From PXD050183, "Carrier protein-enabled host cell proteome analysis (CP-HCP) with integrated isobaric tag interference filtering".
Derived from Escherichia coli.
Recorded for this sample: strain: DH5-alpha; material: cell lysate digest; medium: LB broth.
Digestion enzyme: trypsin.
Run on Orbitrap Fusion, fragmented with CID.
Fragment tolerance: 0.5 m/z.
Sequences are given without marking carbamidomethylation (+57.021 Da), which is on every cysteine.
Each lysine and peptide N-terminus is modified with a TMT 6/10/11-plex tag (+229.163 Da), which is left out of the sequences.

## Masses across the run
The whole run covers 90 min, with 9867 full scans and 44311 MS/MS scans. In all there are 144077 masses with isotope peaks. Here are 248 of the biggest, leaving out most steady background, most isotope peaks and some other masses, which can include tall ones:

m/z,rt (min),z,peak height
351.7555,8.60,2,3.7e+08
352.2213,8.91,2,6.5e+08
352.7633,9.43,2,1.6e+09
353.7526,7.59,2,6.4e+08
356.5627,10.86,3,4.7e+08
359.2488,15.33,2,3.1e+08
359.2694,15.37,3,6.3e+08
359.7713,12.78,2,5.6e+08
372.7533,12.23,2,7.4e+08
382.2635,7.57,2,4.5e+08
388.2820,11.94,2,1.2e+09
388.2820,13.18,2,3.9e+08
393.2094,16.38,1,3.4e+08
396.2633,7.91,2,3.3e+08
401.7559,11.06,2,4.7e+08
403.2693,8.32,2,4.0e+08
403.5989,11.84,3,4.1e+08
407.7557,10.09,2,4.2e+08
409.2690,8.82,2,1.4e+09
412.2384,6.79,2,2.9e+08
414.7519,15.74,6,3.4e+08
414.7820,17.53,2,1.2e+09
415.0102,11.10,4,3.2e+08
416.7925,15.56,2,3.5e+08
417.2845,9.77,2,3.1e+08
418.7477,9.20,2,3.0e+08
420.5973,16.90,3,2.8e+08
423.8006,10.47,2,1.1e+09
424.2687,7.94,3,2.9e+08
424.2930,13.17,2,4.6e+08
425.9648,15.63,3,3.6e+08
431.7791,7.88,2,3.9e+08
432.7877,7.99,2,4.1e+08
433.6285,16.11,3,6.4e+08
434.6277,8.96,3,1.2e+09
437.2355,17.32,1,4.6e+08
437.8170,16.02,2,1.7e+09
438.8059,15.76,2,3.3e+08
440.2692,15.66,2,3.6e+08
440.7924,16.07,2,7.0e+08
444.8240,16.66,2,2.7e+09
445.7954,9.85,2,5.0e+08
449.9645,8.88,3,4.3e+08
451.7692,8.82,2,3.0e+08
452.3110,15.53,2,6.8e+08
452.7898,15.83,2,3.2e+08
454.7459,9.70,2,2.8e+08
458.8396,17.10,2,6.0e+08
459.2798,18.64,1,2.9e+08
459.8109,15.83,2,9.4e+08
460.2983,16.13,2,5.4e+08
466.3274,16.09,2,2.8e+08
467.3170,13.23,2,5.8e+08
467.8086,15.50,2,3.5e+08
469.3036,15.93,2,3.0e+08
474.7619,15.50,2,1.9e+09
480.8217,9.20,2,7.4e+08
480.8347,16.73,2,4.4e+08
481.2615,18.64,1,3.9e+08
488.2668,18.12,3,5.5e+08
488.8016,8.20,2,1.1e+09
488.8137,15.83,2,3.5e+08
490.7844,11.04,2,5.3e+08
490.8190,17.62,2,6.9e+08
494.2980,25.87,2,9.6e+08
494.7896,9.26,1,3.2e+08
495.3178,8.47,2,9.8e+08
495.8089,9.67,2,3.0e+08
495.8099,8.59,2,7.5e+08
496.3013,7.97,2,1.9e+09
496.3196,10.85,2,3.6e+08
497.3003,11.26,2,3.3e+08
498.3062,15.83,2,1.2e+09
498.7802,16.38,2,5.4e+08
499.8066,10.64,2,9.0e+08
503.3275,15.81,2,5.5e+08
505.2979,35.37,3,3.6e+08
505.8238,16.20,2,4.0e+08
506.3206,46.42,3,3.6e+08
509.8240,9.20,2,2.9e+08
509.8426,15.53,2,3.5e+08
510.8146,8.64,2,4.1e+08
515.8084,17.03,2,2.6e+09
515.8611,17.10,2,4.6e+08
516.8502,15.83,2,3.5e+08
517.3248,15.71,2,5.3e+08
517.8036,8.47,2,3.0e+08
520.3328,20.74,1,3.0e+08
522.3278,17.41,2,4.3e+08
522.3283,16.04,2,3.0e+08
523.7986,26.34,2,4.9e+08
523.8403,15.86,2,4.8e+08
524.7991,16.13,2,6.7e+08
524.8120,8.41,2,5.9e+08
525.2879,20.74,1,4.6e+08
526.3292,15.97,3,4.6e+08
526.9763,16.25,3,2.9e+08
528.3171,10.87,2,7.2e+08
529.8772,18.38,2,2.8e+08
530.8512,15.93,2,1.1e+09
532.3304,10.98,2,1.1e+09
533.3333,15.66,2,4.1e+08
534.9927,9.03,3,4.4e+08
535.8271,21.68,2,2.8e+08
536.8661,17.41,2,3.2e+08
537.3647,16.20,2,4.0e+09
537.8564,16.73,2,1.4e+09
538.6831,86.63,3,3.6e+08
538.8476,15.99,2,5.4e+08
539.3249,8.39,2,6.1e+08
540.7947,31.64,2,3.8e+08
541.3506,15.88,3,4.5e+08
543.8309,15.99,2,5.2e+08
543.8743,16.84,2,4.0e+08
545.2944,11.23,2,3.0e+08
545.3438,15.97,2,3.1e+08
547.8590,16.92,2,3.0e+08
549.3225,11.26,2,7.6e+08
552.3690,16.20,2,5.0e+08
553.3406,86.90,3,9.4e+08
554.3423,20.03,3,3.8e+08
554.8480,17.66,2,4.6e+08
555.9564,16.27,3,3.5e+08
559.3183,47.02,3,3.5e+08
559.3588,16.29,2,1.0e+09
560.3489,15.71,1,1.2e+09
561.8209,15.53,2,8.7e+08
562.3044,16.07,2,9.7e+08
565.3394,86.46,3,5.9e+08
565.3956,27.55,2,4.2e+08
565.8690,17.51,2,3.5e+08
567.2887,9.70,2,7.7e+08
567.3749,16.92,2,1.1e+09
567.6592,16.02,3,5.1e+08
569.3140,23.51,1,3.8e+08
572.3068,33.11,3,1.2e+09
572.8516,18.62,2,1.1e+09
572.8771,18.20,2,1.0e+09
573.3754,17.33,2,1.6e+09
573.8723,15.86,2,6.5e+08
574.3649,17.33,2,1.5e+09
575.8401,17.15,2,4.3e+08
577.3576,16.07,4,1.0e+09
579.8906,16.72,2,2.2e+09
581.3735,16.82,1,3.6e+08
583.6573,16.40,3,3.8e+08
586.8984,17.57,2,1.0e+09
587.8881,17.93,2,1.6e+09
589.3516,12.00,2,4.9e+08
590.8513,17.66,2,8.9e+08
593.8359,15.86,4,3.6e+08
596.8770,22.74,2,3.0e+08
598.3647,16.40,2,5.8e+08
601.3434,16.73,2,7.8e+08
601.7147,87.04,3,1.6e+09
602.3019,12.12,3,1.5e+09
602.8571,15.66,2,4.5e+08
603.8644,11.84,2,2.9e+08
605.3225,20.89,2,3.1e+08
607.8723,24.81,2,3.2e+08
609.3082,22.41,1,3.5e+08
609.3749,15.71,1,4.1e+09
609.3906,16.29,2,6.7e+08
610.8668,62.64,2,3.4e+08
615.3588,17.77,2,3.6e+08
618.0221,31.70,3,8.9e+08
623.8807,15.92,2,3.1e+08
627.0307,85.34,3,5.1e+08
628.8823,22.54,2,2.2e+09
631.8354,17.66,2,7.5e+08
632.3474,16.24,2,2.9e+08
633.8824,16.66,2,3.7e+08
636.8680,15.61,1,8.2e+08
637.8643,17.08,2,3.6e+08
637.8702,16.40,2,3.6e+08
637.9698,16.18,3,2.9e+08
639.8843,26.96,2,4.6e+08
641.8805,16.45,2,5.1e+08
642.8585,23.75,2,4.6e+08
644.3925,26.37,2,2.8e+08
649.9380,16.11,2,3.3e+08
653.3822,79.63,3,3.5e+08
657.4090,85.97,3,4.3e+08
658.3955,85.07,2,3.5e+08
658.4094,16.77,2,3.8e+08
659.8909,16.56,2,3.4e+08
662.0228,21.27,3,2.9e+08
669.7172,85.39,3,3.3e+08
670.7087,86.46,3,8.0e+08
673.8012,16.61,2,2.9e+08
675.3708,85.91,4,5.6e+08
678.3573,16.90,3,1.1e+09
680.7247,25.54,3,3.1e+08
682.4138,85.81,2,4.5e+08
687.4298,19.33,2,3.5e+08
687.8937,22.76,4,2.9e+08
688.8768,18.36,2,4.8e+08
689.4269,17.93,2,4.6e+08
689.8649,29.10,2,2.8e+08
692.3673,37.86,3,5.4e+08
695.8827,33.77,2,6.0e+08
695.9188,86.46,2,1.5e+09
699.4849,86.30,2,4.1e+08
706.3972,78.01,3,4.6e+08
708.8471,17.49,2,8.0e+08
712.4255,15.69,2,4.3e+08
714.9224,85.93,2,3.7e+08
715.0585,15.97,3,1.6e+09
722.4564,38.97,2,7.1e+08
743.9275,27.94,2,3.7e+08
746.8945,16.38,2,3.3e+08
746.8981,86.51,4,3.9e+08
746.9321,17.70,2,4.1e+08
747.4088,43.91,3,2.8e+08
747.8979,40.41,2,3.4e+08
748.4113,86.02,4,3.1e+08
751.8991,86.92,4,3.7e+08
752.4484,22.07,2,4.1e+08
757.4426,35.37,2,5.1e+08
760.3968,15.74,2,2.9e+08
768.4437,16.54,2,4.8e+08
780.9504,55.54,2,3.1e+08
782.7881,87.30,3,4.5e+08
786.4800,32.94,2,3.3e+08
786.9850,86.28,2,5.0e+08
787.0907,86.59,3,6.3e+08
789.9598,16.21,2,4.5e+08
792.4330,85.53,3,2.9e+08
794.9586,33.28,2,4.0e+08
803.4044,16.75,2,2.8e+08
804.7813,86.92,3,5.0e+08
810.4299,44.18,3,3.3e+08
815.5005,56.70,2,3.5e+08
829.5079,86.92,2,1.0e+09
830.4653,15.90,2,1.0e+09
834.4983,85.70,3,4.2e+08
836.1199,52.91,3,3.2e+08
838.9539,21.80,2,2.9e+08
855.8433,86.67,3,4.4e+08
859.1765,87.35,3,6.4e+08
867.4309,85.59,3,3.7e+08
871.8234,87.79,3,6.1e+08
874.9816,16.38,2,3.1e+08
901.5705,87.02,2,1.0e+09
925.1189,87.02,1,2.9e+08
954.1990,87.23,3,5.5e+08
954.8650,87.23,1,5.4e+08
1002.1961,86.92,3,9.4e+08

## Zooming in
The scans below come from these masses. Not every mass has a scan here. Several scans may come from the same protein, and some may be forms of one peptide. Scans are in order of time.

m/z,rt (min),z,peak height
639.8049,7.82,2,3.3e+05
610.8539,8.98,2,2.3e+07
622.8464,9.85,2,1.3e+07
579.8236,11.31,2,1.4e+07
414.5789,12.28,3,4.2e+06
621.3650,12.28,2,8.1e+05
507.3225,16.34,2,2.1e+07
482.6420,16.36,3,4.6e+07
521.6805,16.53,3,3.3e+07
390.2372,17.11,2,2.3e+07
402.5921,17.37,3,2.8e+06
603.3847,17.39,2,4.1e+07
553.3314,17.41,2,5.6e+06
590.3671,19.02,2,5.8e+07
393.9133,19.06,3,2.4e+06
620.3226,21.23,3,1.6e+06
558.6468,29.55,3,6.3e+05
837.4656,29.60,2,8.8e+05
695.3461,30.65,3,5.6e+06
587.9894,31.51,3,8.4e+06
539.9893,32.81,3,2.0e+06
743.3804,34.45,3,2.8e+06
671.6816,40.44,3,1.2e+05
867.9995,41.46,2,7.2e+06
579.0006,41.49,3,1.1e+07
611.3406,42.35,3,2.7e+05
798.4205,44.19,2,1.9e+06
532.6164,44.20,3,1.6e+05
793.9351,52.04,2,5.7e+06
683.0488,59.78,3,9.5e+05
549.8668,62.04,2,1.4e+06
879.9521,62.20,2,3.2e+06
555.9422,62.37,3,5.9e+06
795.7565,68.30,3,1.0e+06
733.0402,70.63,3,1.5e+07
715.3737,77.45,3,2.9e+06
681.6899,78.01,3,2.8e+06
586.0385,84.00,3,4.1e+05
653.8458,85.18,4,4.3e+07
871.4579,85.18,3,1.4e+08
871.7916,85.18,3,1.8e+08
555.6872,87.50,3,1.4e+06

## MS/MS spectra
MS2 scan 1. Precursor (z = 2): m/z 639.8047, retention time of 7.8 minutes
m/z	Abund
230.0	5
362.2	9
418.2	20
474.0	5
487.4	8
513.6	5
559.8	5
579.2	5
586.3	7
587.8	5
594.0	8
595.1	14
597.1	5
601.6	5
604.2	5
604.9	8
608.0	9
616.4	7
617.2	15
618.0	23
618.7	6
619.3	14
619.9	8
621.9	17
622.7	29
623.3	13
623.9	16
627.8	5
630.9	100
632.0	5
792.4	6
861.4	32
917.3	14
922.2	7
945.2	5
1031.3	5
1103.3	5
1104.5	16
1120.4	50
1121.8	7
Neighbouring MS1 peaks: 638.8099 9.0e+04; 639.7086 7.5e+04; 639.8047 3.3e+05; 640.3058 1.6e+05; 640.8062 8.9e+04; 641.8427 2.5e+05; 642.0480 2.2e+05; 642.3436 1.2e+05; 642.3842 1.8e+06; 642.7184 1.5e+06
Plausible peptides:
- QEVCDNER	0.35
Source protein: Putative glutamate--cysteine ligase 2 (ybdK, P77213), if the peptide is right
Interpreted peaks: y3 = 418.2, b2 = 487.4, b3 = 586.3, precursor-H2O(2+) = 630.9, y6 = 792.4, b5 = 861.4, b7 = 1104.5

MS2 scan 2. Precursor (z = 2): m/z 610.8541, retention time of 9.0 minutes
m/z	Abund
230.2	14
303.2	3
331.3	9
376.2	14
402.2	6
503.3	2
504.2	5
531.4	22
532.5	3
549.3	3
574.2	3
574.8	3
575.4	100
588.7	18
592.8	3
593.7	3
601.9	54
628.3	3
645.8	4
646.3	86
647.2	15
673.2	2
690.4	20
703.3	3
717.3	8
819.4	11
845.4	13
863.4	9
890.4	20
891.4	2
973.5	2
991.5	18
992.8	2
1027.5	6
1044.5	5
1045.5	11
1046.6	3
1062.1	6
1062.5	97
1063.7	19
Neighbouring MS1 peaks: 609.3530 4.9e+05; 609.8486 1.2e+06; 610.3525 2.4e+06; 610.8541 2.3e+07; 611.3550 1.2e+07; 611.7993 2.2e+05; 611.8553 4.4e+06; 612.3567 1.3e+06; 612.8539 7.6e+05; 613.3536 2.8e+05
Plausible peptides:
- TAEDAQK	0.99
Source protein: Deoxyribose-phosphate aldolase (deoC, P0A6L0)
Interpreted peaks: a1 = 303.2, b1 = 331.3, y1 = 376.2, b2 = 402.2, a3 = 503.3, y2 = 504.2, b3 = 531.4, b3 iso1 = 532.5, y3 = 575.4, precursor-H2O(2+) = 601.9, b4-H2O = 628.3, b4 = 646.3, b4 iso1 = 647.2, y4 = 690.4, b5 = 717.3, y5 = 819.4, b6 = 845.4, y6 = 890.4, y6 iso1 = 891.4

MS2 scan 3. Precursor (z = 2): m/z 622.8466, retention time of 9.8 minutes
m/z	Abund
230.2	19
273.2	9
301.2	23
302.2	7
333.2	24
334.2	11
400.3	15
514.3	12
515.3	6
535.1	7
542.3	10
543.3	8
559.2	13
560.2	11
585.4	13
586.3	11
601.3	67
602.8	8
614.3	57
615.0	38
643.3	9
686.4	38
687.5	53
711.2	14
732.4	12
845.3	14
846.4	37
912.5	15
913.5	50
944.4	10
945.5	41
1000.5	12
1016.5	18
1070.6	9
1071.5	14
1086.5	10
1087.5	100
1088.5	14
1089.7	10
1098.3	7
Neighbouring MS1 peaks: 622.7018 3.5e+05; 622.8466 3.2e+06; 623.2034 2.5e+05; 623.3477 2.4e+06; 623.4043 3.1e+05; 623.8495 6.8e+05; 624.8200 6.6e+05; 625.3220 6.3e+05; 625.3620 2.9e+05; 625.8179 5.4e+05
Plausible peptides:
- AVNATPESAR	0.99
Source protein: Deoxyribose-phosphate aldolase (deoC, P0A6L0)
Interpreted peaks: a1 = 273.2, b1 = 301.2, y3 = 333.2, b2 = 400.3, b3 = 514.3, y5-NH3 = 542.3, y5 = 559.2, b4 = 585.4, y6-NH3 = 643.3, b5 = 686.4, y8 = 845.3, b7 = 912.5, y9 = 944.4, b9 = 1070.6

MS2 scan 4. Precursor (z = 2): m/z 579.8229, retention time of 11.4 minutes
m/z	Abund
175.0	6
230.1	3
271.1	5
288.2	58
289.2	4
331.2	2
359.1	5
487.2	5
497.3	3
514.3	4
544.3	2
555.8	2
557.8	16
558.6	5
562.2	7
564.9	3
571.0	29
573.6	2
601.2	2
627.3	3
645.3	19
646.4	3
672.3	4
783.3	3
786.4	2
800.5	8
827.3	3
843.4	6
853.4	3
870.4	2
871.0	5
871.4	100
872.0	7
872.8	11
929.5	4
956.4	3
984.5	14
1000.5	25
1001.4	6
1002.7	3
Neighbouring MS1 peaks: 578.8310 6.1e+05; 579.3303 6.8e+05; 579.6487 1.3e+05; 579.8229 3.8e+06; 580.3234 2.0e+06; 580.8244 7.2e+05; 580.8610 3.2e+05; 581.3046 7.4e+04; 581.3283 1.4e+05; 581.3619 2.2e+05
Plausible peptides:
- EQGTPEIR	0.99
Source protein: Deoxyribose-phosphate aldolase (deoC, P0A6L0)
Interpreted peaks: y1 = 175.0, y2-NH3 = 271.1, y2 = 288.2, a1 = 331.2, b1 = 359.1, b2 = 487.2, y4-NH3 = 497.3, y4 = 514.3, b3 = 544.3, precursor-H2O(2+) = 571.0, b4-H2O = 627.3, b4 = 645.3, b4 iso1 = 646.4, y6 = 672.3, y7-NH3 = 783.3, y7 = 800.5, b6-H2O = 853.4, b6 = 871.4, b7 = 984.5

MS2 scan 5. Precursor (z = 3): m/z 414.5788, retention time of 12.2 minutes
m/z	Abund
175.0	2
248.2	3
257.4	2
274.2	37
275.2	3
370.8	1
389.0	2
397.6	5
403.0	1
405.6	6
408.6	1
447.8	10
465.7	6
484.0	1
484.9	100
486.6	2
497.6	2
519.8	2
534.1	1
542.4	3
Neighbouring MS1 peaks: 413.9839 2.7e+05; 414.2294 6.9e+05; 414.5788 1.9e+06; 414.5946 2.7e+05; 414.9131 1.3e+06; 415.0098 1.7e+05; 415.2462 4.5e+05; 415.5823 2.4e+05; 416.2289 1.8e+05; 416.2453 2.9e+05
Plausible peptides:
- QRPELDVR	0.98
Source protein: CDP-diacylglycerol--serine O-phosphatidyltransferase PssA (pssA, P23830)
Interpreted peaks: y2 = 274.2, b6(2+) = 484.9

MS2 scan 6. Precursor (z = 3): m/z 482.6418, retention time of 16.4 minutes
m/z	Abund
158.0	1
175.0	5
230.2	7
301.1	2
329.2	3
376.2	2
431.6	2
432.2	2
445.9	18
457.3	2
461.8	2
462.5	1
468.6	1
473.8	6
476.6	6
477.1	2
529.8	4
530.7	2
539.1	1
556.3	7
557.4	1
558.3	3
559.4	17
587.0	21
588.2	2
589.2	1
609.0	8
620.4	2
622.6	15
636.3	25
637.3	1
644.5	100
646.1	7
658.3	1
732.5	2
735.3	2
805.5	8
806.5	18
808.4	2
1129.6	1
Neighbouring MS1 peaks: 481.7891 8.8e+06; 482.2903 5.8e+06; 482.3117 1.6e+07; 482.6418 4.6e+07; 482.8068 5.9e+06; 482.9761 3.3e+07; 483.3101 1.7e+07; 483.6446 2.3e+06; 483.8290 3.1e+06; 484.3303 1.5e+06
Plausible peptides:
- VGFKPAGGVR	0.99
Source protein: Deoxyribose-phosphate aldolase (deoC, P0A6L0)
Interpreted peaks: y1 = 175.0, y5(2+) = 230.2, a1 = 301.1, b1 = 329.2, b4(2+) = 445.9, precursor-H2O(3+) = 476.6, b6(2+) = 529.8, y6 = 556.3, y6 iso1 = 557.4, b7(2+) = 558.3, y9(2+) = 559.4, b8(2+) = 587.0, b9(2+) = 636.3

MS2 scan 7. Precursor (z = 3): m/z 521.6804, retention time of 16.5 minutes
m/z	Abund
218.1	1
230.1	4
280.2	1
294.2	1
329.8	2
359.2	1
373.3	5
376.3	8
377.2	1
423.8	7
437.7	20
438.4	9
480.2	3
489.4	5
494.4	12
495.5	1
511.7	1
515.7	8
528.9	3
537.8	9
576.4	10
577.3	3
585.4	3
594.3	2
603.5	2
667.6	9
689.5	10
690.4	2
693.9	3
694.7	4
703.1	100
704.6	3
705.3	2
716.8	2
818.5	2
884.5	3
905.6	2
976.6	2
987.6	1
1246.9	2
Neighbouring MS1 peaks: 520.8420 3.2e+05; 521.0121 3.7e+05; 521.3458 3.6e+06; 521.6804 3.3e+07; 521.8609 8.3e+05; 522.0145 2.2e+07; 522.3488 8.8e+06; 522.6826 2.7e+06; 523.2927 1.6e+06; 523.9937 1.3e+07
Plausible peptides:
- KASEISIK	0.99
Source protein: Deoxyribose-phosphate aldolase (deoC, P0A6L0)
Interpreted peaks: b2(2+) = 329.8, b3(2+) = 373.3, y1 = 376.3, y1 iso1 = 377.2, b4(2+) = 437.7, y2 = 489.4, b5(2+) = 494.4, precursor-H2O(3+) = 515.7, b6-H2O(2+) = 528.9, b6(2+) = 537.8, y3 = 576.4, y3 iso1 = 577.3, b7-H2O(2+) = 585.4, b7(2+) = 594.3, y4 = 689.5, y4 iso1 = 690.4, y5 = 818.5, y6 = 905.6, y7 = 976.6, b5 = 987.6

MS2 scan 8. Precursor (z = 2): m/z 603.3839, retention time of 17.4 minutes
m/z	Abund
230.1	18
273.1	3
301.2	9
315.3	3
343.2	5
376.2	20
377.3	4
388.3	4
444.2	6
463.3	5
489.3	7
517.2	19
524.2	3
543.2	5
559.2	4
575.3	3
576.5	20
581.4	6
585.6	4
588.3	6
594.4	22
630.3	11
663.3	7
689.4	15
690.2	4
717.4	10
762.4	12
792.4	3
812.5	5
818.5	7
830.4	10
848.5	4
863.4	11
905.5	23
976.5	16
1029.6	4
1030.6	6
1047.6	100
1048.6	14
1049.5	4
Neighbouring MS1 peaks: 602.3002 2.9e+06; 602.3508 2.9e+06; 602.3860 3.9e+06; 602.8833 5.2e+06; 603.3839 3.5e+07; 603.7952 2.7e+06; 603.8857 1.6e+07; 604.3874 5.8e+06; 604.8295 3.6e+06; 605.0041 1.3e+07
Compared with scan 7, the neutral mass is about 357.27 Da lighter. Shared peaks include that scan's y1, y3, y4, y5 and y6. Shifted by that mass: scan 7's b5 to 630.3 (b4 here).
Plausible peptides:
- ASEISIK	0.99
Source protein: Deoxyribose-phosphate aldolase (deoC, P0A6L0)
Interpreted peaks: a1 = 273.1, b1 = 301.2, y1 = 376.2, y1 iso1 = 377.3, b2 = 388.3, y6-H2O(2+) = 444.2, b3 = 517.2, y3 = 576.5, precursor-H2O(2+) = 594.4, b4 = 630.3, y4 = 689.4, b5 = 717.4, b6-H2O = 812.5, y5 = 818.5, b6 = 830.4, y6 = 905.5

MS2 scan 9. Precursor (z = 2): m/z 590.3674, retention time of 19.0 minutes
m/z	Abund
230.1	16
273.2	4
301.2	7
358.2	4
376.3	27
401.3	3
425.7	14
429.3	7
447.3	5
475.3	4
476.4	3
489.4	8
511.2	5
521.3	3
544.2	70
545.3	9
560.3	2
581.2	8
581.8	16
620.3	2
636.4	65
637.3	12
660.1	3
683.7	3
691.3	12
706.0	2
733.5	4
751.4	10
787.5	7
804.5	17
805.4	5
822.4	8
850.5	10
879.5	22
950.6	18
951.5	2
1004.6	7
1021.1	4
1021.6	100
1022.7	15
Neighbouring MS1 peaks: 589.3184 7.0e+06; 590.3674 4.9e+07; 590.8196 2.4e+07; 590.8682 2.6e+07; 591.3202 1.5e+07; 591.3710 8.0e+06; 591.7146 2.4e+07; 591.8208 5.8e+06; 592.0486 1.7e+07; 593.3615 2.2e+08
Plausible peptides:
- AGADFIK	0.99
Source protein: Deoxyribose-phosphate aldolase (deoC, P0A6L0)
Interpreted peaks: a1 = 273.2, b1 = 301.2, y1 = 376.3, a3 = 401.3, b3 = 429.3, y2 = 489.4, b4 = 544.2, b4 iso1 = 545.3, precursor-H2O(2+) = 581.2, y3 = 636.4, y3 iso1 = 637.3, b5 = 691.3, y4-H2O = 733.5, y4 = 751.4, b6 or y5-H2O = 804.5, y5 = 822.4, y6 = 879.5

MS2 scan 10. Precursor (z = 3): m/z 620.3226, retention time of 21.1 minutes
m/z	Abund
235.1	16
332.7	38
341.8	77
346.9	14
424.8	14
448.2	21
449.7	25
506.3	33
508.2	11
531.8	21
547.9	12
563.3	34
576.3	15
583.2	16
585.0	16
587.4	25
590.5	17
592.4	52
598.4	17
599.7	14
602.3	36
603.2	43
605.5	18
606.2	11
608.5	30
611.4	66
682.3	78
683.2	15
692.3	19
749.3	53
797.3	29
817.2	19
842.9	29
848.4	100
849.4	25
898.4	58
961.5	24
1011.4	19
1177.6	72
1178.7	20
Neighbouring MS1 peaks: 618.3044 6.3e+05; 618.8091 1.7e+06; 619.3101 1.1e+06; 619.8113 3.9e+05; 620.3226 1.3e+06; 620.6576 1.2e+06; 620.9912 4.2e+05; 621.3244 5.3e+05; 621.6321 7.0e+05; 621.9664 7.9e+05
Plausible peptides:
- YGLEGVITDPHTGDR	0.99
Source protein: Putative glutamate--cysteine ligase 2 (ybdK, P77213)
Interpreted peaks: y6(2+) = 341.8, b6(2+) = 424.8, y4 = 448.2, y8(2+) = 449.7, y9(2+) = 506.3, b8(2+) = 531.8, b3 = 563.3, y6 = 682.3, y6 iso1 = 683.2, b4 = 692.3, b5 = 749.3, y7 = 797.3, b14(2+) = 842.9, b6 = 848.4, b6 iso1 = 849.4, y8 = 898.4, b7 = 961.5, y9 = 1011.4, b9 = 1177.6, b9 iso1 = 1178.7

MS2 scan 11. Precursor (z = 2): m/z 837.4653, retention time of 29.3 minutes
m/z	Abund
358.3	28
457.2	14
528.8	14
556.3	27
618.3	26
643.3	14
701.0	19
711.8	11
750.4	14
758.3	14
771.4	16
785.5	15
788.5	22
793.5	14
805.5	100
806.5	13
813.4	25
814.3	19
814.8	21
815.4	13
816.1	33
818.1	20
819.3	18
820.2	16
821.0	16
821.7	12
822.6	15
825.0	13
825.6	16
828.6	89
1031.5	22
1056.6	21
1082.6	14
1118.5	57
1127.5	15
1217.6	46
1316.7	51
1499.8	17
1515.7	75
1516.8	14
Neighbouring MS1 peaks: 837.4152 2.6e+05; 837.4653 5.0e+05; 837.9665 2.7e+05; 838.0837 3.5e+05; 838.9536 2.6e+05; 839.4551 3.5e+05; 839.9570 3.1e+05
Plausible peptides:
- QVVSGLNEAQLMR	0.99
Source protein: Putative glutamate--cysteine ligase 2 (ybdK, P77213)
Interpreted peaks: b1 = 358.3, b2 = 457.2, b3 = 556.3, y5 = 618.3, b4 = 643.3, a6 = 785.5, b6 = 813.4, precursor-H2O(2+) = 828.6, y9 = 1031.5, b8 = 1056.6, y10 = 1118.5, b9 = 1127.5, y11 = 1217.6, y12 = 1316.7, b12 = 1499.8

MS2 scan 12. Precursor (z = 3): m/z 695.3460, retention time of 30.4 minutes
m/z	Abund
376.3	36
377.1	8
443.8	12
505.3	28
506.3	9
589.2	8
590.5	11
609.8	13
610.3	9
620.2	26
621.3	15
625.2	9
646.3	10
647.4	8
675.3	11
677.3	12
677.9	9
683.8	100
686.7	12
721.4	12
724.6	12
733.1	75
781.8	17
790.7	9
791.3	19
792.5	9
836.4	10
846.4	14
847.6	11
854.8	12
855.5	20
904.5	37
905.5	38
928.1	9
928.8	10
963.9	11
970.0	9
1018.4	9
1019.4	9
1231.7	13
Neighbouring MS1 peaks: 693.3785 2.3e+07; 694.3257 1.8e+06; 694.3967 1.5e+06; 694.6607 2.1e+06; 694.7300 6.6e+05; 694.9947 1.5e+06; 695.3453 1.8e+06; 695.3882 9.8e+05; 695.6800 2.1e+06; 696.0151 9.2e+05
Plausible peptides:
- MDLTTLNDDDTDEK	0.99
Source protein: Deoxyribose-phosphate aldolase (deoC, P0A6L0)
Interpreted peaks: y1 = 376.3, y1 iso1 = 377.1, y2 = 505.3, y2 iso1 = 506.3, b3 = 589.2, y3 = 620.2, b9(2+) = 625.2, y4 = 721.4, b11(2+) = 733.1, b5 = 791.3, b5 iso1 = 792.5, y5 = 836.4, b13(2+) = 854.8, b6 = 904.5, b7 = 1018.4

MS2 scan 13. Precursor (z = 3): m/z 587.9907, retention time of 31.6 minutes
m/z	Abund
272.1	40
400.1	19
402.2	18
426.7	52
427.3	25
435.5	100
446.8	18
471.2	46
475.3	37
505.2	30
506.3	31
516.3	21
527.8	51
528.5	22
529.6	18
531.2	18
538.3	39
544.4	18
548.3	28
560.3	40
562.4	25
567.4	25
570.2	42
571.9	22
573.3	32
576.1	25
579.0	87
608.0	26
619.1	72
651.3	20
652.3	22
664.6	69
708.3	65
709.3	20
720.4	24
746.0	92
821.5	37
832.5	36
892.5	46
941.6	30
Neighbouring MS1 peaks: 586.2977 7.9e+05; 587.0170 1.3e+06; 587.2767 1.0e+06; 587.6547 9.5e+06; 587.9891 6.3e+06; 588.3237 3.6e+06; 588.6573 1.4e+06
Plausible peptides:
- TPVGNTAAICIYPR	0.99
Source protein: Deoxyribose-phosphate aldolase (deoC, P0A6L0)
Interpreted peaks: y2 = 272.1, y7(2+) = 446.8, b8(2+) = 471.2, b9(2+) = 527.8, y4 = 548.3, b10(2+) = 608.0, b11(2+) = 664.6, y5 = 708.3, y5 iso1 = 709.3, b12(2+) = 746.0, y6 = 821.5, y7 = 892.5, b8 = 941.6

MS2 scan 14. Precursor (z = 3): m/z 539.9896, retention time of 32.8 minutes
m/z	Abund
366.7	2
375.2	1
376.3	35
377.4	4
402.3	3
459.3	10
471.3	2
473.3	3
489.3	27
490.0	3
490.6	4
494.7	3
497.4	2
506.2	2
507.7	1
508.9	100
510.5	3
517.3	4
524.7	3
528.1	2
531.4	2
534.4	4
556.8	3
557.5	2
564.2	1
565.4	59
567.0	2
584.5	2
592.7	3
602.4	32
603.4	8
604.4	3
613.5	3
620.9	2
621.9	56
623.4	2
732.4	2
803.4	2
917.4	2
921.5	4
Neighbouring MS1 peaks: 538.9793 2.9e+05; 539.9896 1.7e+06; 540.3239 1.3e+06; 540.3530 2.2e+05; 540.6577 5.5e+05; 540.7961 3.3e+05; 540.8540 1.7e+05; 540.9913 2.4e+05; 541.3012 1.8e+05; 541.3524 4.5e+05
Plausible peptides:
- EACAAANVLLK	0.99
Source protein: Deoxyribose-phosphate aldolase (deoC, P0A6L0)
Interpreted peaks: y1 = 376.3, y1 iso1 = 377.4, b7(2+) = 459.3, y2 = 489.3, b8(2+) = 508.9, b9(2+) = 565.4, y3-H2O = 584.5, y3 = 602.4, y3 iso1 = 603.4, b10(2+) = 621.9, b6 = 803.4, b7 = 917.4

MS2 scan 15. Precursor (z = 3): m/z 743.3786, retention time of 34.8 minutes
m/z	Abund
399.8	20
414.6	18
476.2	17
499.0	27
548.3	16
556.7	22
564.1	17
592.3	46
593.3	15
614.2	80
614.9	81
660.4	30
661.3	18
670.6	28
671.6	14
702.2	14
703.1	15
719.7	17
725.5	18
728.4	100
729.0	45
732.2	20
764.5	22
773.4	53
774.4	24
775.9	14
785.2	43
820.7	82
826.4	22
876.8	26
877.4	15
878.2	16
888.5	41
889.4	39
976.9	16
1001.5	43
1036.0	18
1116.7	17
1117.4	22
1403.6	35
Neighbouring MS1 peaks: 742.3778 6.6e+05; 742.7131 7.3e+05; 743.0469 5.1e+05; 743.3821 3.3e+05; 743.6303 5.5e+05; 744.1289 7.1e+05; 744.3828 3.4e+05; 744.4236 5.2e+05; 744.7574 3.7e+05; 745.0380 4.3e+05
Plausible peptides:
- TNFPHGNDDIDIALAETR	0.99
Source protein: Deoxyribose-phosphate aldolase (deoC, P0A6L0)
Interpreted peaks: y4 = 476.2, b8(2+) = 556.7, b3 = 592.3, b3 iso1 = 593.3, b9(2+) = 614.2, y6 = 660.4, b10(2+) = 670.6, y13(2+) = 702.2, b11(2+) = 728.4, y7 = 773.4, y7 iso1 = 774.4, b12-H2O(2+) = 775.9, b12(2+) = 785.2, b13(2+) = 820.7, b5 = 826.4, b14(2+) = 876.8, y8 = 888.5, b16(2+) = 976.9, y9 = 1001.5, y10 = 1116.7

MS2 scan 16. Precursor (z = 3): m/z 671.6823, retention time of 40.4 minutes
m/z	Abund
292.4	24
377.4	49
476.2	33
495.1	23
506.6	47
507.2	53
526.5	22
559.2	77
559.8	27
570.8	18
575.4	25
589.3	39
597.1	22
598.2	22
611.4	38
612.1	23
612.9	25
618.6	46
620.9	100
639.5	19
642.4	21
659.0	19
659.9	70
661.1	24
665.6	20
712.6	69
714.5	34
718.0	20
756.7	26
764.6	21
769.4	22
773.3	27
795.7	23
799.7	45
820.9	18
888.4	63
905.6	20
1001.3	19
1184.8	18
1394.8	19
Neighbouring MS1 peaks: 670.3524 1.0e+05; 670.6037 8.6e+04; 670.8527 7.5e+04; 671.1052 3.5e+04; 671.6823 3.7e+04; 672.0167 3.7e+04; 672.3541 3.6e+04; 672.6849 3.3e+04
Relative to scan 15, this peptide measures about 215.09 Da lighter. Shared peaks include scan 15's y4, y7, y8 and y9. Shifted by that mass, divided by the ion's charge: that scan's b3 to 377.4 (b1 here), b5 to 611.4 (b3 here), b11(2+) to 620.9 (b9(2+) here), b13(2+) to 712.6 (b11(2+) here), b14(2+) to 769.4 (b12(2+) here).
Plausible peptides:
- FPHGNDDIDIALAETR	0.99
Source protein: Deoxyribose-phosphate aldolase (deoC, P0A6L0)
Interpreted peaks: b1 = 377.4, y4 = 476.2, b7(2+) = 507.2, y10(2+) = 559.2, y5 = 589.3, b3 = 611.4, b9-H2O(2+) or b9-NH3(2+) = 612.1, b9(2+) = 620.9, y6-H2O = 642.4, precursor-H2O(3+) = 665.6, b11(2+) = 712.6, b12(2+) = 769.4, y7 = 773.3, y8 = 888.4, y9 = 1001.3

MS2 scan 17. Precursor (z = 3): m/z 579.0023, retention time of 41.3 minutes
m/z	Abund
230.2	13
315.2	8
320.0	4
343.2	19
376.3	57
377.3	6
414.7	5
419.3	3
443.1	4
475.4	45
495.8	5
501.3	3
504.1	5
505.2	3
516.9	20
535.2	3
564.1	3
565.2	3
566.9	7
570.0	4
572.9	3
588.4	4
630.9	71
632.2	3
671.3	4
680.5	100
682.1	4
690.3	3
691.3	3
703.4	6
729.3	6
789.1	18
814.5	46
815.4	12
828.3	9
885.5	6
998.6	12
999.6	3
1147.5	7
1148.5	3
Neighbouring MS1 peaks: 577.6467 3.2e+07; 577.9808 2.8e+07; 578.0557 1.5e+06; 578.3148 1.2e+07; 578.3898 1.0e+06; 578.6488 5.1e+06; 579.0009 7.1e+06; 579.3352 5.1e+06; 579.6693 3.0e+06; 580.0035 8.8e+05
Plausible peptides:
- AGNEQVGFDLVK	0.99
Source protein: Deoxyribose-phosphate aldolase (deoC, P0A6L0)
Interpreted peaks: y4-H2O(2+) = 343.2, y1 = 376.3, y1 iso1 = 377.3, b6(2+) = 414.7, y2 = 475.4, y7(2+) = 504.1, b8(2+) = 516.9, y3 = 588.4, b10(2+) = 630.9, b11-H2O(2+) = 671.3, b11(2+) = 680.5, y4 = 703.4, b5 = 729.3, b6 = 828.3, b7 = 885.5, b9 = 1147.5, b9 iso1 = 1148.5

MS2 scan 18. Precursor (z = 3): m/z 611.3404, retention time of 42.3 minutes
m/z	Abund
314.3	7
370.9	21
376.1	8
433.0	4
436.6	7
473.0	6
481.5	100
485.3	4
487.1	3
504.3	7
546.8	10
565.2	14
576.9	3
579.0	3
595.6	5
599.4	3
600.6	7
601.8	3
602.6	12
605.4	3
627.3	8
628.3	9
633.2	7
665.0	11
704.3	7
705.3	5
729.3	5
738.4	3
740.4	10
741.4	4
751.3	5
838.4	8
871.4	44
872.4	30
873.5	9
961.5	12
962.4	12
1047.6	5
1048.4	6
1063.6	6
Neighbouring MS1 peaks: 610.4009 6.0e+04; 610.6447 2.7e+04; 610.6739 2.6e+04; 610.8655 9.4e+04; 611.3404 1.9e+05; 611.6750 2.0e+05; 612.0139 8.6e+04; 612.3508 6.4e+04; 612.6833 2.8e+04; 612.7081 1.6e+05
Plausible peptides:
- IFHLMPCAEQK	0.99
Source protein: CDP-diacylglycerol--serine O-phosphatidyltransferase PssA (pssA, P23830)
Interpreted peaks: b3(2+) = 314.3, b4(2+) = 370.9, y1 = 376.1, y6(2+) = 481.5, y2 = 504.3, y7(2+) = 546.8, b7(2+) = 565.2, a3 = 599.4, b3 = 627.3, y3 = 633.2, b9(2+) = 665.0, y4 = 704.3, b4 = 740.4, b4 iso1 = 741.4, b5 = 871.4, b5 iso1 = 872.4, y6 = 961.5

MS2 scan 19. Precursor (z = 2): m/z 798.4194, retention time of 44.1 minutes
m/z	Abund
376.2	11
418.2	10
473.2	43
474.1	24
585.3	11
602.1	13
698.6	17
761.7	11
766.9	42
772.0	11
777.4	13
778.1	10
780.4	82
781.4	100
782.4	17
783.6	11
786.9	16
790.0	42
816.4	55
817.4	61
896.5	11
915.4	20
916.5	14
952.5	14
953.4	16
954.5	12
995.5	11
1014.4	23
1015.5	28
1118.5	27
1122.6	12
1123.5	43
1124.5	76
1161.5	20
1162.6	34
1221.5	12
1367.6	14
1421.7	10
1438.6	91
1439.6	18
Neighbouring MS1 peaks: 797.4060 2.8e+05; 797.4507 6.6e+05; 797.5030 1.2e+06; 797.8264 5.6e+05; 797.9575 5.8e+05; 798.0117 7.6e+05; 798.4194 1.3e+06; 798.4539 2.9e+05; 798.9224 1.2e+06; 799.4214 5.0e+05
Plausible peptides:
- GADEVDVVFPYR	0.99
Source protein: Deoxyribose-phosphate aldolase (deoC, P0A6L0)
Interpreted peaks: y3-NH3 = 418.2, b3 = 473.2, b4 = 602.1, y6 = 780.4, b6 = 816.4, b7 = 915.4, b7 iso1 = 916.5, b8 = 1014.4, y9 = 1123.5, b9 = 1161.5, y10-NH3 = 1221.5, b11 = 1421.7

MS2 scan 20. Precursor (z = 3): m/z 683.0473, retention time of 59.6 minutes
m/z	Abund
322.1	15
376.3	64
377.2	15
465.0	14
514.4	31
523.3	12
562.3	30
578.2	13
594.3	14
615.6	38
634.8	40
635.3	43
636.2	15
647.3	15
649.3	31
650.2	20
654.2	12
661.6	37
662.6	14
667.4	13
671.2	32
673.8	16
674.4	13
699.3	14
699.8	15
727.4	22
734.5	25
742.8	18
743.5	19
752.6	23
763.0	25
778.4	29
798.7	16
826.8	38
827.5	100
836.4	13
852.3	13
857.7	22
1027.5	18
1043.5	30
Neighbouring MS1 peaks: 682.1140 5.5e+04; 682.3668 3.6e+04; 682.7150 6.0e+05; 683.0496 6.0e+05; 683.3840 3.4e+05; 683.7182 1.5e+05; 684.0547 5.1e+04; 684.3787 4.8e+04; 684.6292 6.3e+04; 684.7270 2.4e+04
Plausible peptides:
- AGQWQQVQLESWK via the M+1 peak	0.75
Source protein: Ribosome maturation factor RimM (rimM, P0A7X8), if the peptide is right
Interpreted peaks: y1 = 376.3, y1 iso1 = 377.2, b6(2+) = 465.0, b7(2+) = 514.4, y2 = 562.3, b8(2+) = 578.2, b9(2+) = 635.3, y3 = 649.3, b10(2+) = 699.8, b11(2+) = 742.8, y4 = 778.4, b12-H2O(2+) = 826.8, b7 = 1027.5

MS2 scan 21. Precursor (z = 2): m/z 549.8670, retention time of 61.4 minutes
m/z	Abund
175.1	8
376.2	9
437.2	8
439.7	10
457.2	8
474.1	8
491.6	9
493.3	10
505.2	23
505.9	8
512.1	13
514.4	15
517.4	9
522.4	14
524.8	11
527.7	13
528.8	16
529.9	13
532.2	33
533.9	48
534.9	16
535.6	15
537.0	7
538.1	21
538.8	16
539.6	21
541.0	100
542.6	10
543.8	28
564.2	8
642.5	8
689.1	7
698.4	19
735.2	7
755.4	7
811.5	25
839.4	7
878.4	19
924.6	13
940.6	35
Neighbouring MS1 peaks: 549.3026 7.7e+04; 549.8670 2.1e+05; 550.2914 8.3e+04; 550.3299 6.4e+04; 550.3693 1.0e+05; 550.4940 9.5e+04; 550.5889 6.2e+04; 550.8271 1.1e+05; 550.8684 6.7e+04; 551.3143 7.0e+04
Plausible peptides:
- NIIQLLR	0.75
Source protein: CDP-diacylglycerol--serine O-phosphatidyltransferase PssA (pssA, P23830), if the peptide is right
Interpreted peaks: y1 = 175.1, b2 = 457.2, precursor-H2O(2+) = 541.0, y5 = 642.5, b4 = 698.4, y6 = 755.4, b5 = 811.5, b6 = 924.6

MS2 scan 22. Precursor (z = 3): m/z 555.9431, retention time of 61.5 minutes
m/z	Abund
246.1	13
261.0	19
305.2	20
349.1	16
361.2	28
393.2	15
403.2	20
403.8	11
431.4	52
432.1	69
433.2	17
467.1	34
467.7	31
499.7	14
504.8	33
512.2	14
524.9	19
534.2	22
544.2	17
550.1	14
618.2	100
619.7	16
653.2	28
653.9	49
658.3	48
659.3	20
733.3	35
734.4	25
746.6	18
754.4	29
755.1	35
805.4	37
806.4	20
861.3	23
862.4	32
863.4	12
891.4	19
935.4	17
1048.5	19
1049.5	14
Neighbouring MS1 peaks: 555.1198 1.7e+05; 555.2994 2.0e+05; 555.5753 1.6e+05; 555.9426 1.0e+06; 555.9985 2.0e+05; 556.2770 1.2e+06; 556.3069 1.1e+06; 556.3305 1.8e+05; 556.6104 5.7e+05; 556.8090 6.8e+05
Plausible peptides:
- ADELFGADWADAR	0.99
Source protein: Deoxyribose-phosphate aldolase (deoC, P0A6L0)
Interpreted peaks: y2 = 246.1, y3 = 361.2, y7(2+) or b5(2+) = 403.2, y8(2+) = 431.4, y4 = 432.1, y4 iso1 = 433.2, b7(2+) = 467.1, y9(2+) = 504.8, b8(2+) = 524.9, precursor-H2O(3+) = 550.1, y5 = 618.2, b10(2+) = 653.2, b4 = 658.3, b4 iso1 = 659.3, y6 = 733.3, b12(2+) = 746.6, b5 = 805.4, b5 iso1 = 806.4, y8 = 861.3, b6 = 862.4, b6 iso1 = 863.4, b8 = 1048.5, b8 iso1 = 1049.5

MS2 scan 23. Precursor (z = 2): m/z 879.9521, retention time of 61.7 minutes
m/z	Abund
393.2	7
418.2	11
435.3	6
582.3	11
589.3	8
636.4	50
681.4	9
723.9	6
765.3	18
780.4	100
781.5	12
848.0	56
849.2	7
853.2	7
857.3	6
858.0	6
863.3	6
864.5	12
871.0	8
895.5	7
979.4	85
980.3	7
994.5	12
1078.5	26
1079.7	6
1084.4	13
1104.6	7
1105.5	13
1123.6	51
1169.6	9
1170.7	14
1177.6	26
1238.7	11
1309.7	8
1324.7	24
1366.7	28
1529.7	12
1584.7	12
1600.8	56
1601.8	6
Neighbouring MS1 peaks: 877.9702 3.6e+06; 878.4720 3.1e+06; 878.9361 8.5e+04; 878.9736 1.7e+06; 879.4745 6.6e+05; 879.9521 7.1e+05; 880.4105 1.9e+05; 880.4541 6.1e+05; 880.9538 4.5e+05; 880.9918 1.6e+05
Relative to scan 19, this peptide measures about 163.07 Da heavier. Shared peaks include that scan's y6 and y9. Moved by the same mass: scan 19's b3 to 636.4 (b4 here), b4 to 765.3 (b5 here), b6 to 979.4 (b7 here), b7 to 1078.5 (b8 here), b8 to 1177.6 (b9 here).
Plausible peptides:
- YGADEVDVVFPYR	0.99
Source protein: Deoxyribose-phosphate aldolase (deoC, P0A6L0)
Interpreted peaks: b1 = 393.2, y3-NH3 = 418.2, y3 = 435.3, y4 = 582.3, b4 = 636.4, y5 = 681.4, b5 = 765.3, y6 = 780.4, y6 iso1 = 781.5, b6 = 864.5, precursor-H2O(2+) = 871.0, y7 = 895.5, b7 = 979.4, b7 iso1 = 980.3, y8 = 994.5, b8 = 1078.5, y9-H2O = 1105.5, y9 = 1123.6, b9 = 1177.6, y10 = 1238.7, y11 = 1309.7, b10 = 1324.7, y12 = 1366.7, b12 = 1584.7

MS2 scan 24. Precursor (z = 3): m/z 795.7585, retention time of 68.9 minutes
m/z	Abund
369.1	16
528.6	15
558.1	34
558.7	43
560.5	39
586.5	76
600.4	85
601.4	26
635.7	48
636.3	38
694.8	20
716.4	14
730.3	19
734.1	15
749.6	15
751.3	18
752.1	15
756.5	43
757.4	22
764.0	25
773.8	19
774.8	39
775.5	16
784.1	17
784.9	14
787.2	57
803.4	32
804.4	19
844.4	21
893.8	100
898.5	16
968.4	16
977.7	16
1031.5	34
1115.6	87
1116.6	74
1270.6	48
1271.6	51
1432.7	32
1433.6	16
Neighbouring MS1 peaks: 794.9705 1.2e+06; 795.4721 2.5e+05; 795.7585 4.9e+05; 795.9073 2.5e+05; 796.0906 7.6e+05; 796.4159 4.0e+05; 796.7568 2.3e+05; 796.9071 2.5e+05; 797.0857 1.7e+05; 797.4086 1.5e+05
Plausible peptides:
- MAQENPGVDVPVYGVPINTR	0.90
Source protein: CDP-diacylglycerol--serine O-phosphatidyltransferase PssA (pssA, P23830)
Interpreted peaks: y10(2+) = 558.7, b3 = 560.5, y5 = 600.4, y5 iso1 = 601.4, b10(2+) = 635.7, b12(2+) = 734.1, y7 = 756.5, y7 iso1 = 757.4, b5 = 803.4, b5 iso1 = 804.4, b14(2+) = 844.4, b15(2+) = 893.8, y18-H2O(2+) = 968.4, y18(2+) = 977.7, y10 = 1115.6, y10 iso1 = 1116.6, b10 = 1270.6

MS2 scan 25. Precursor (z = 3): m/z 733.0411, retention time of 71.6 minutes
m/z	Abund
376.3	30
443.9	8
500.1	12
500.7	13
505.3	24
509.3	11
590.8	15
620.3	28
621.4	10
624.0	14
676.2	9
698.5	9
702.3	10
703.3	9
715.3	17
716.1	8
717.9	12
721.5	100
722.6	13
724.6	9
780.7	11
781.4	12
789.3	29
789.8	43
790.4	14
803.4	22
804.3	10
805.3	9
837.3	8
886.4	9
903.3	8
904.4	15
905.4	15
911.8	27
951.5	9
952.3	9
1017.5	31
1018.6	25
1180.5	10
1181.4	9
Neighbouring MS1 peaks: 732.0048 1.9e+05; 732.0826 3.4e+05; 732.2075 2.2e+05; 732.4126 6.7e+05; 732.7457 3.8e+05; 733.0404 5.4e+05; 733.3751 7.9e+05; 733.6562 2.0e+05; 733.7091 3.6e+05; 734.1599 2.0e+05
Relative to scan 12, this peptide measures about 113.09 Da heavier. The peaks in common include that scan's y1, y2, y3 and y4. Moved by the same mass, divided by the ion's charge: that scan's b3 to 702.3 (b4 here), b5 to 904.4 (b6 here), b6 to 1017.5 (b7 here), b11(2+) to 789.8 (b12(2+) here), b13(2+) to 911.8 (b14(2+) here).
Plausible peptides:
- LMDLTTLNDDDTDEK	0.99
Source protein: Deoxyribose-phosphate aldolase (deoC, P0A6L0)
Interpreted peaks: y1 = 376.3, y2 = 505.3, b7(2+) = 509.3, y8(2+) = 590.8, y3 = 620.3, y3 iso1 = 621.4, b9(2+) = 624.0, b4 = 702.3, y4 = 721.5, y4 iso1 = 722.6, b12(2+) = 789.8, b5 = 803.4, b5 iso1 = 804.3, b6-H2O = 886.4, b6 = 904.4, b14(2+) = 911.8, y6 = 951.5, b7 = 1017.5, b7 iso1 = 1018.6, y8 = 1180.5, y8 iso1 = 1181.4

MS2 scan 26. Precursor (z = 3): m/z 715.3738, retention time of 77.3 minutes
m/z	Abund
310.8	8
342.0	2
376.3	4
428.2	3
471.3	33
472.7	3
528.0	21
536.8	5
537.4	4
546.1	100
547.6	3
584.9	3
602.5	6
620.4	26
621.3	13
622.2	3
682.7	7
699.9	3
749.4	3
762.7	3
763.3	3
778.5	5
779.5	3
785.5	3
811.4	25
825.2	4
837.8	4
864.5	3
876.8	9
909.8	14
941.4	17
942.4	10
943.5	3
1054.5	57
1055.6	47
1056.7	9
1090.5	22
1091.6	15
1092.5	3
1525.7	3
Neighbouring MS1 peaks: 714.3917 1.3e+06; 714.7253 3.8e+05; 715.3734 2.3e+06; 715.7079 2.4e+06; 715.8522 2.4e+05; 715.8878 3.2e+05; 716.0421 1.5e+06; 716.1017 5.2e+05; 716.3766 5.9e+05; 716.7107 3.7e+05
Plausible peptides:
- TANDFYIPEDEPFK	0.99
Source protein: CDP-diacylglycerol--serine O-phosphatidyltransferase PssA (pssA, P23830)
Interpreted peaks: y3(2+) = 310.8, y1 = 376.3, b6(2+) = 471.3, b7(2+) = 528.0, y7-H2O(2+) = 536.8, y7(2+) = 546.1, y8(2+) = 602.5, y3 = 620.4, y3 iso1 = 621.3, y4 = 749.4, b11(2+) = 762.7, b5 = 778.5, b5 iso1 = 779.5, b12(2+) = 811.4, y5 = 864.5, b6 = 941.4, b6 iso1 = 942.4, b7 = 1054.5, b7 iso1 = 1055.6, y7 = 1090.5, y7 iso1 = 1091.6

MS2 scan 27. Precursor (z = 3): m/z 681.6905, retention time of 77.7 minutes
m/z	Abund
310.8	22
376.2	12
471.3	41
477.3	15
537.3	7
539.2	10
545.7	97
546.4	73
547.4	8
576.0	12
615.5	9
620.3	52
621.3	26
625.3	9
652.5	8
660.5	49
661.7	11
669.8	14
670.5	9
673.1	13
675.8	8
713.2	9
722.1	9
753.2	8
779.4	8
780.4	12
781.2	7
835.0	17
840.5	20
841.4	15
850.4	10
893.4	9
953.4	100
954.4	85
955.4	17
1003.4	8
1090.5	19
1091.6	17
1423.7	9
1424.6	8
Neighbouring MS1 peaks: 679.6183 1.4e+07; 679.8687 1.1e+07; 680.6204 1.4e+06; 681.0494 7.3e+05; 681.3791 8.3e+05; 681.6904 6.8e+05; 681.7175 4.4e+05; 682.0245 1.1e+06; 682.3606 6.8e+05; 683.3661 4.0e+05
Against scan 26, this peptide measures about 101.05 Da lighter. Recurring here: scan 26's y1, y3, y3(2+), y7 and y7(2+). Moved by the same mass, divided by the ion's charge: that scan's b6 to 840.5 (b5 here), b7 to 953.4 (b6 here), b7(2+) to 477.3 (b6(2+) here).
Plausible peptides:
- ANDFYIPEDEPFK	0.75
Source protein: CDP-diacylglycerol--serine O-phosphatidyltransferase PssA (pssA, P23830), if the peptide is right
Interpreted peaks: y3(2+) = 310.8, y1 = 376.2, b6(2+) = 477.3, y7(2+) = 545.7, y3 = 620.3, y3 iso1 = 621.3, precursor-H2O(3+) = 675.8, b5 = 840.5, b6 = 953.4, y7 = 1090.5, y7 iso1 = 1091.6, b10 = 1423.7, b10 iso1 = 1424.6

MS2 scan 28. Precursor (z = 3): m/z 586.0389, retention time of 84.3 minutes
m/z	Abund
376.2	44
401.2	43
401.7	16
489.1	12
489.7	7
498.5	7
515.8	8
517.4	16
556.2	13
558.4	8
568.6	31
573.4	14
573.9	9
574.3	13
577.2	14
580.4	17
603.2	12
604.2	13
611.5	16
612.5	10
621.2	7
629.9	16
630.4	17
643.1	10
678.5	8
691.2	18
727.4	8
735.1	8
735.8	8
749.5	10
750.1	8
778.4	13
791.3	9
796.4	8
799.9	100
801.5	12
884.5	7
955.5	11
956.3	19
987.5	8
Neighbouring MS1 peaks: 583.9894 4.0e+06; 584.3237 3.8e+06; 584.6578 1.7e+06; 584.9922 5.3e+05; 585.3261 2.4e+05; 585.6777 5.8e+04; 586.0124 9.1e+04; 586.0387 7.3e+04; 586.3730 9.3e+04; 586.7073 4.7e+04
Plausible peptides:
- VKDACLLPLLR	0.99
Source protein: Bifunctional aspartokinase/homoserine dehydrogenase 2 (metL, P00562)
Interpreted peaks: y3 = 401.2, b3(2+) = 401.7, y4 = 498.5, b6(2+) = 573.4, precursor-H2O(3+) = 580.4, y5 = 611.5, b7(2+) = 629.9, b8(2+) = 678.5, b9(2+) = 735.1, b10(2+) = 791.3, b3 = 801.5, y7 = 884.5, y8 = 955.5

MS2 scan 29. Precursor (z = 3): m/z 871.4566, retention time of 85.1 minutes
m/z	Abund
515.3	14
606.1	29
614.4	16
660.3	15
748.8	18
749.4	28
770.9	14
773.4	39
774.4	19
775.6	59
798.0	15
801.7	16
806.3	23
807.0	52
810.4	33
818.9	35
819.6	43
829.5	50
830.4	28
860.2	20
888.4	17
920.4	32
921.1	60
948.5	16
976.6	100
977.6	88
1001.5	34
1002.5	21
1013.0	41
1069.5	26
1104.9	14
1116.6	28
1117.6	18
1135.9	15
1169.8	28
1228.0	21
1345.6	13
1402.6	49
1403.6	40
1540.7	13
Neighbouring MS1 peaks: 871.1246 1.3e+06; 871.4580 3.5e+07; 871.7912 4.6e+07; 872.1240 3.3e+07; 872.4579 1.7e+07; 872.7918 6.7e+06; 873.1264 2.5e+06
Compared with scan 15, this peptide measures about 384.23 Da heavier. Recurring here: scan 15's y6, y7, y8, y9 and y10. Moved by the same mass, divided by the ion's charge: that scan's b3 to 976.6 (b7 here), b9(2+) to 806.3 (b13(2+) here), b11(2+) to 920.4 (b15(2+) here), b13(2+) to 1013.0 (b17(2+) here).
Plausible peptides:
- IATVTNFPHGNDDIDIALAETR	0.99
Source protein: Deoxyribose-phosphate aldolase (deoC, P0A6L0)
Interpreted peaks: b3 = 515.3, b9(2+) = 606.1, b4 = 614.4, y6 = 660.3, b12(2+) = 749.4, y7 = 773.4, y7 iso1 = 774.4, b13(2+) = 806.3, y15(2+) = 818.9, b6 = 829.5, b6 iso1 = 830.4, y8 = 888.4, b15(2+) = 920.4, a7 = 948.5, b7 = 976.6, y9 = 1001.5, y9 iso1 = 1002.5, b17(2+) = 1013.0, b18(2+) = 1069.5, b19(2+) = 1104.9, y10 = 1116.6, y10 iso1 = 1117.6, y21(2+) = 1135.9, y12 = 1345.6, y13 = 1402.6, y13 iso1 = 1403.6

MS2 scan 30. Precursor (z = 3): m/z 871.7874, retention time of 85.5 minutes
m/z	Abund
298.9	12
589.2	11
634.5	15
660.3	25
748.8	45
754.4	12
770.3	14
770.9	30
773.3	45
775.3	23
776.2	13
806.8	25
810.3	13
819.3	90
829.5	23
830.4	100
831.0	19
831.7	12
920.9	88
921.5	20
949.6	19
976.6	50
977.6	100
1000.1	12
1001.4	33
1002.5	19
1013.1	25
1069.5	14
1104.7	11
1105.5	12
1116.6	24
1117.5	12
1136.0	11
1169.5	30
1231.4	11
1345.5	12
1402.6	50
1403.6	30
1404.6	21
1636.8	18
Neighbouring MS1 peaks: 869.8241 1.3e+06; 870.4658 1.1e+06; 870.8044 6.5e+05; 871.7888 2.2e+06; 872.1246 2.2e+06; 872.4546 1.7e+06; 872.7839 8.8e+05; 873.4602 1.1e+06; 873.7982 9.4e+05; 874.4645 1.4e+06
Plausible peptides:
- IATVTN(+0.98)FPHGNDDIDIALAETR	0.50
- IATVTNFPHGN(+0.98)DDIDIALAETR	0.25
Source protein: Deoxyribose-phosphate aldolase (deoC, P0A6L0), if the peptide is right
Interpreted peaks for the first candidate: y5 = 589.2, y6 = 660.3, y14(2+) = 770.3, y7 = 773.3, b13(2+) = 806.8, y15(2+) = 819.3, b6 = 830.4, b15(2+) = 920.9, b16(2+) or b7 = 977.6, y9 = 1001.4, y9 iso1 = 1002.5, b17(2+) = 1013.1, b18(2+) = 1069.5, b19(2+) = 1105.5, y10 = 1116.6, y10 iso1 = 1117.5, y21(2+) = 1136.0, b20(2+) = 1169.5, y12 = 1345.5, y13 = 1402.6, y13 iso1 = 1403.6, y15 = 1636.8

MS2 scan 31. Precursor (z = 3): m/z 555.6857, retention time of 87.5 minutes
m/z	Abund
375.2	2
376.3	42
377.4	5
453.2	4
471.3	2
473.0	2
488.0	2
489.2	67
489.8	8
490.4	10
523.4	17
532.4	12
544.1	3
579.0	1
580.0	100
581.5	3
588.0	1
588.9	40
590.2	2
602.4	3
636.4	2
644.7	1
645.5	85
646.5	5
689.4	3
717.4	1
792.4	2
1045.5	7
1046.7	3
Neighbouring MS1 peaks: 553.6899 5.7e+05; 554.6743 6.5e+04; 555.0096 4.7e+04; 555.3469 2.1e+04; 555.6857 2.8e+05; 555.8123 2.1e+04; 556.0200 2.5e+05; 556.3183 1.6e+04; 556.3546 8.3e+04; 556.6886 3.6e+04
Plausible peptides:
- FGASSLLASLLK	0.99
Source protein: Deoxyribose-phosphate aldolase (deoC, P0A6L0)
Interpreted peaks: y1 = 376.3, b7(2+) = 453.2, y2 = 489.2, b9-H2O(2+) = 523.4, b9(2+) = 532.4, b10-H2O(2+) = 580.0, b10(2+) = 588.9, y3 = 602.4, y4 = 689.4, b6 = 792.4, b9-H2O = 1045.5, b9-H2O iso1 = 1046.7

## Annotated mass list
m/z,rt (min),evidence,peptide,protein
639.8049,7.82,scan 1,QEVCDNER (only a guess),"ybdK, if the peptide is right"
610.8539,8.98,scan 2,TAEDAQK,deoC
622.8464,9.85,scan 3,AVNATPESAR,deoC
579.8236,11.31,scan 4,EQGTPEIR,deoC
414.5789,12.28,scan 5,QRPELDVR,pssA
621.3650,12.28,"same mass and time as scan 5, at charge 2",QRPELDVR,pssA
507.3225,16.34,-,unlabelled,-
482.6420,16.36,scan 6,VGFKPAGGVR,deoC
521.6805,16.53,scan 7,KASEISIK,deoC
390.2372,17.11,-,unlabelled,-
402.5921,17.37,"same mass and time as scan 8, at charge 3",ASEISIK,deoC
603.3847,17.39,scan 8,ASEISIK,deoC
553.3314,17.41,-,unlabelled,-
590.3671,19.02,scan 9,AGADFIK,deoC
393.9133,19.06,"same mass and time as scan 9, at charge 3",AGADFIK,deoC
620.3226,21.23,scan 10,YGLEGVITDPHTGDR,ybdK
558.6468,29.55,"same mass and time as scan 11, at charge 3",QVVSGLNEAQLMR,ybdK
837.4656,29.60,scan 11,QVVSGLNEAQLMR,ybdK
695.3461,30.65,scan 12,MDLTTLNDDDTDEK,deoC
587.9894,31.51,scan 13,TPVGNTAAICIYPR,deoC
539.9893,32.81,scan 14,EACAAANVLLK,deoC
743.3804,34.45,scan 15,TNFPHGNDDIDIALAETR,deoC
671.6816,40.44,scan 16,FPHGNDDIDIALAETR,deoC
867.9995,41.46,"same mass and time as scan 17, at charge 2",AGNEQVGFDLVK,deoC
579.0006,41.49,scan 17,AGNEQVGFDLVK,deoC
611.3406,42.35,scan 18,IFHLMPCAEQK,pssA
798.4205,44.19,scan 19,GADEVDVVFPYR,deoC
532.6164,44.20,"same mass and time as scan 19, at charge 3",GADEVDVVFPYR,deoC
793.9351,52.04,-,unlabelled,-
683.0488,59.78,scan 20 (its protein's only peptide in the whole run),AGQWQQVQLESWK via the M+1 peak (uncertain),"rimM, if the peptide is right (rests on one peptide)"
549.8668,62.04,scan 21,NIIQLLR (uncertain),"pssA, if the peptide is right"
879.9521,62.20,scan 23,YGADEVDVVFPYR,deoC
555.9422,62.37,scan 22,ADELFGADWADAR,deoC
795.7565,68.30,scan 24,MAQENPGVDVPVYGVPINTR,pssA
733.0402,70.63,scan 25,LMDLTTLNDDDTDEK,deoC
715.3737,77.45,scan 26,TANDFYIPEDEPFK,pssA
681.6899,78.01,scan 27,ANDFYIPEDEPFK (uncertain),"pssA, if the peptide is right"
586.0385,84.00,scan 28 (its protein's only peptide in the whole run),VKDACLLPLLR,metL (rests on one peptide)
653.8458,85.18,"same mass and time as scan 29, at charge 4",IATVTNFPHGNDDIDIALAETR,deoC
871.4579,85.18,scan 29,IATVTNFPHGNDDIDIALAETR,deoC
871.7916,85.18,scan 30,IATVTN(+0.98)FPHGNDDIDIALAETR (only a guess),"deoC, if the peptide is right"
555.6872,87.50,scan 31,FGASSLLASLLK,deoC

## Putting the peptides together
- Scans 2, 3, 4, 6, 7, 8, 9, 12, 13, 14, 15, 16, 17, 19, 22, 23, 25, 29 and 31: 19 peptides of Deoxyribose-phosphate aldolase (deoC, P0A6L0). These scans cover residues 14-28, 38-51, 62-91, 96-108, 112-123, 127-137, 153-167, 174-183, 198-214, 219-231 and 235-246 of its 259 residues. Scan 30 may belong here too.
- Scans 5, 18, 24 and 26: 4 peptides of CDP-diacylglycerol--serine O-phosphatidyltransferase PssA (pssA, P23830). These scans cover residues 77-84, 112-131, 256-266 and 302-315 of its 451 residues. Scans 21 and 27 may belong here too.
- Scans 10 and 11: 2 peptides of Putative glutamate--cysteine ligase 2 (ybdK, P77213). These scans cover residues 290-304 and 337-349 of its 372 residues. Scan 1 may belong here too.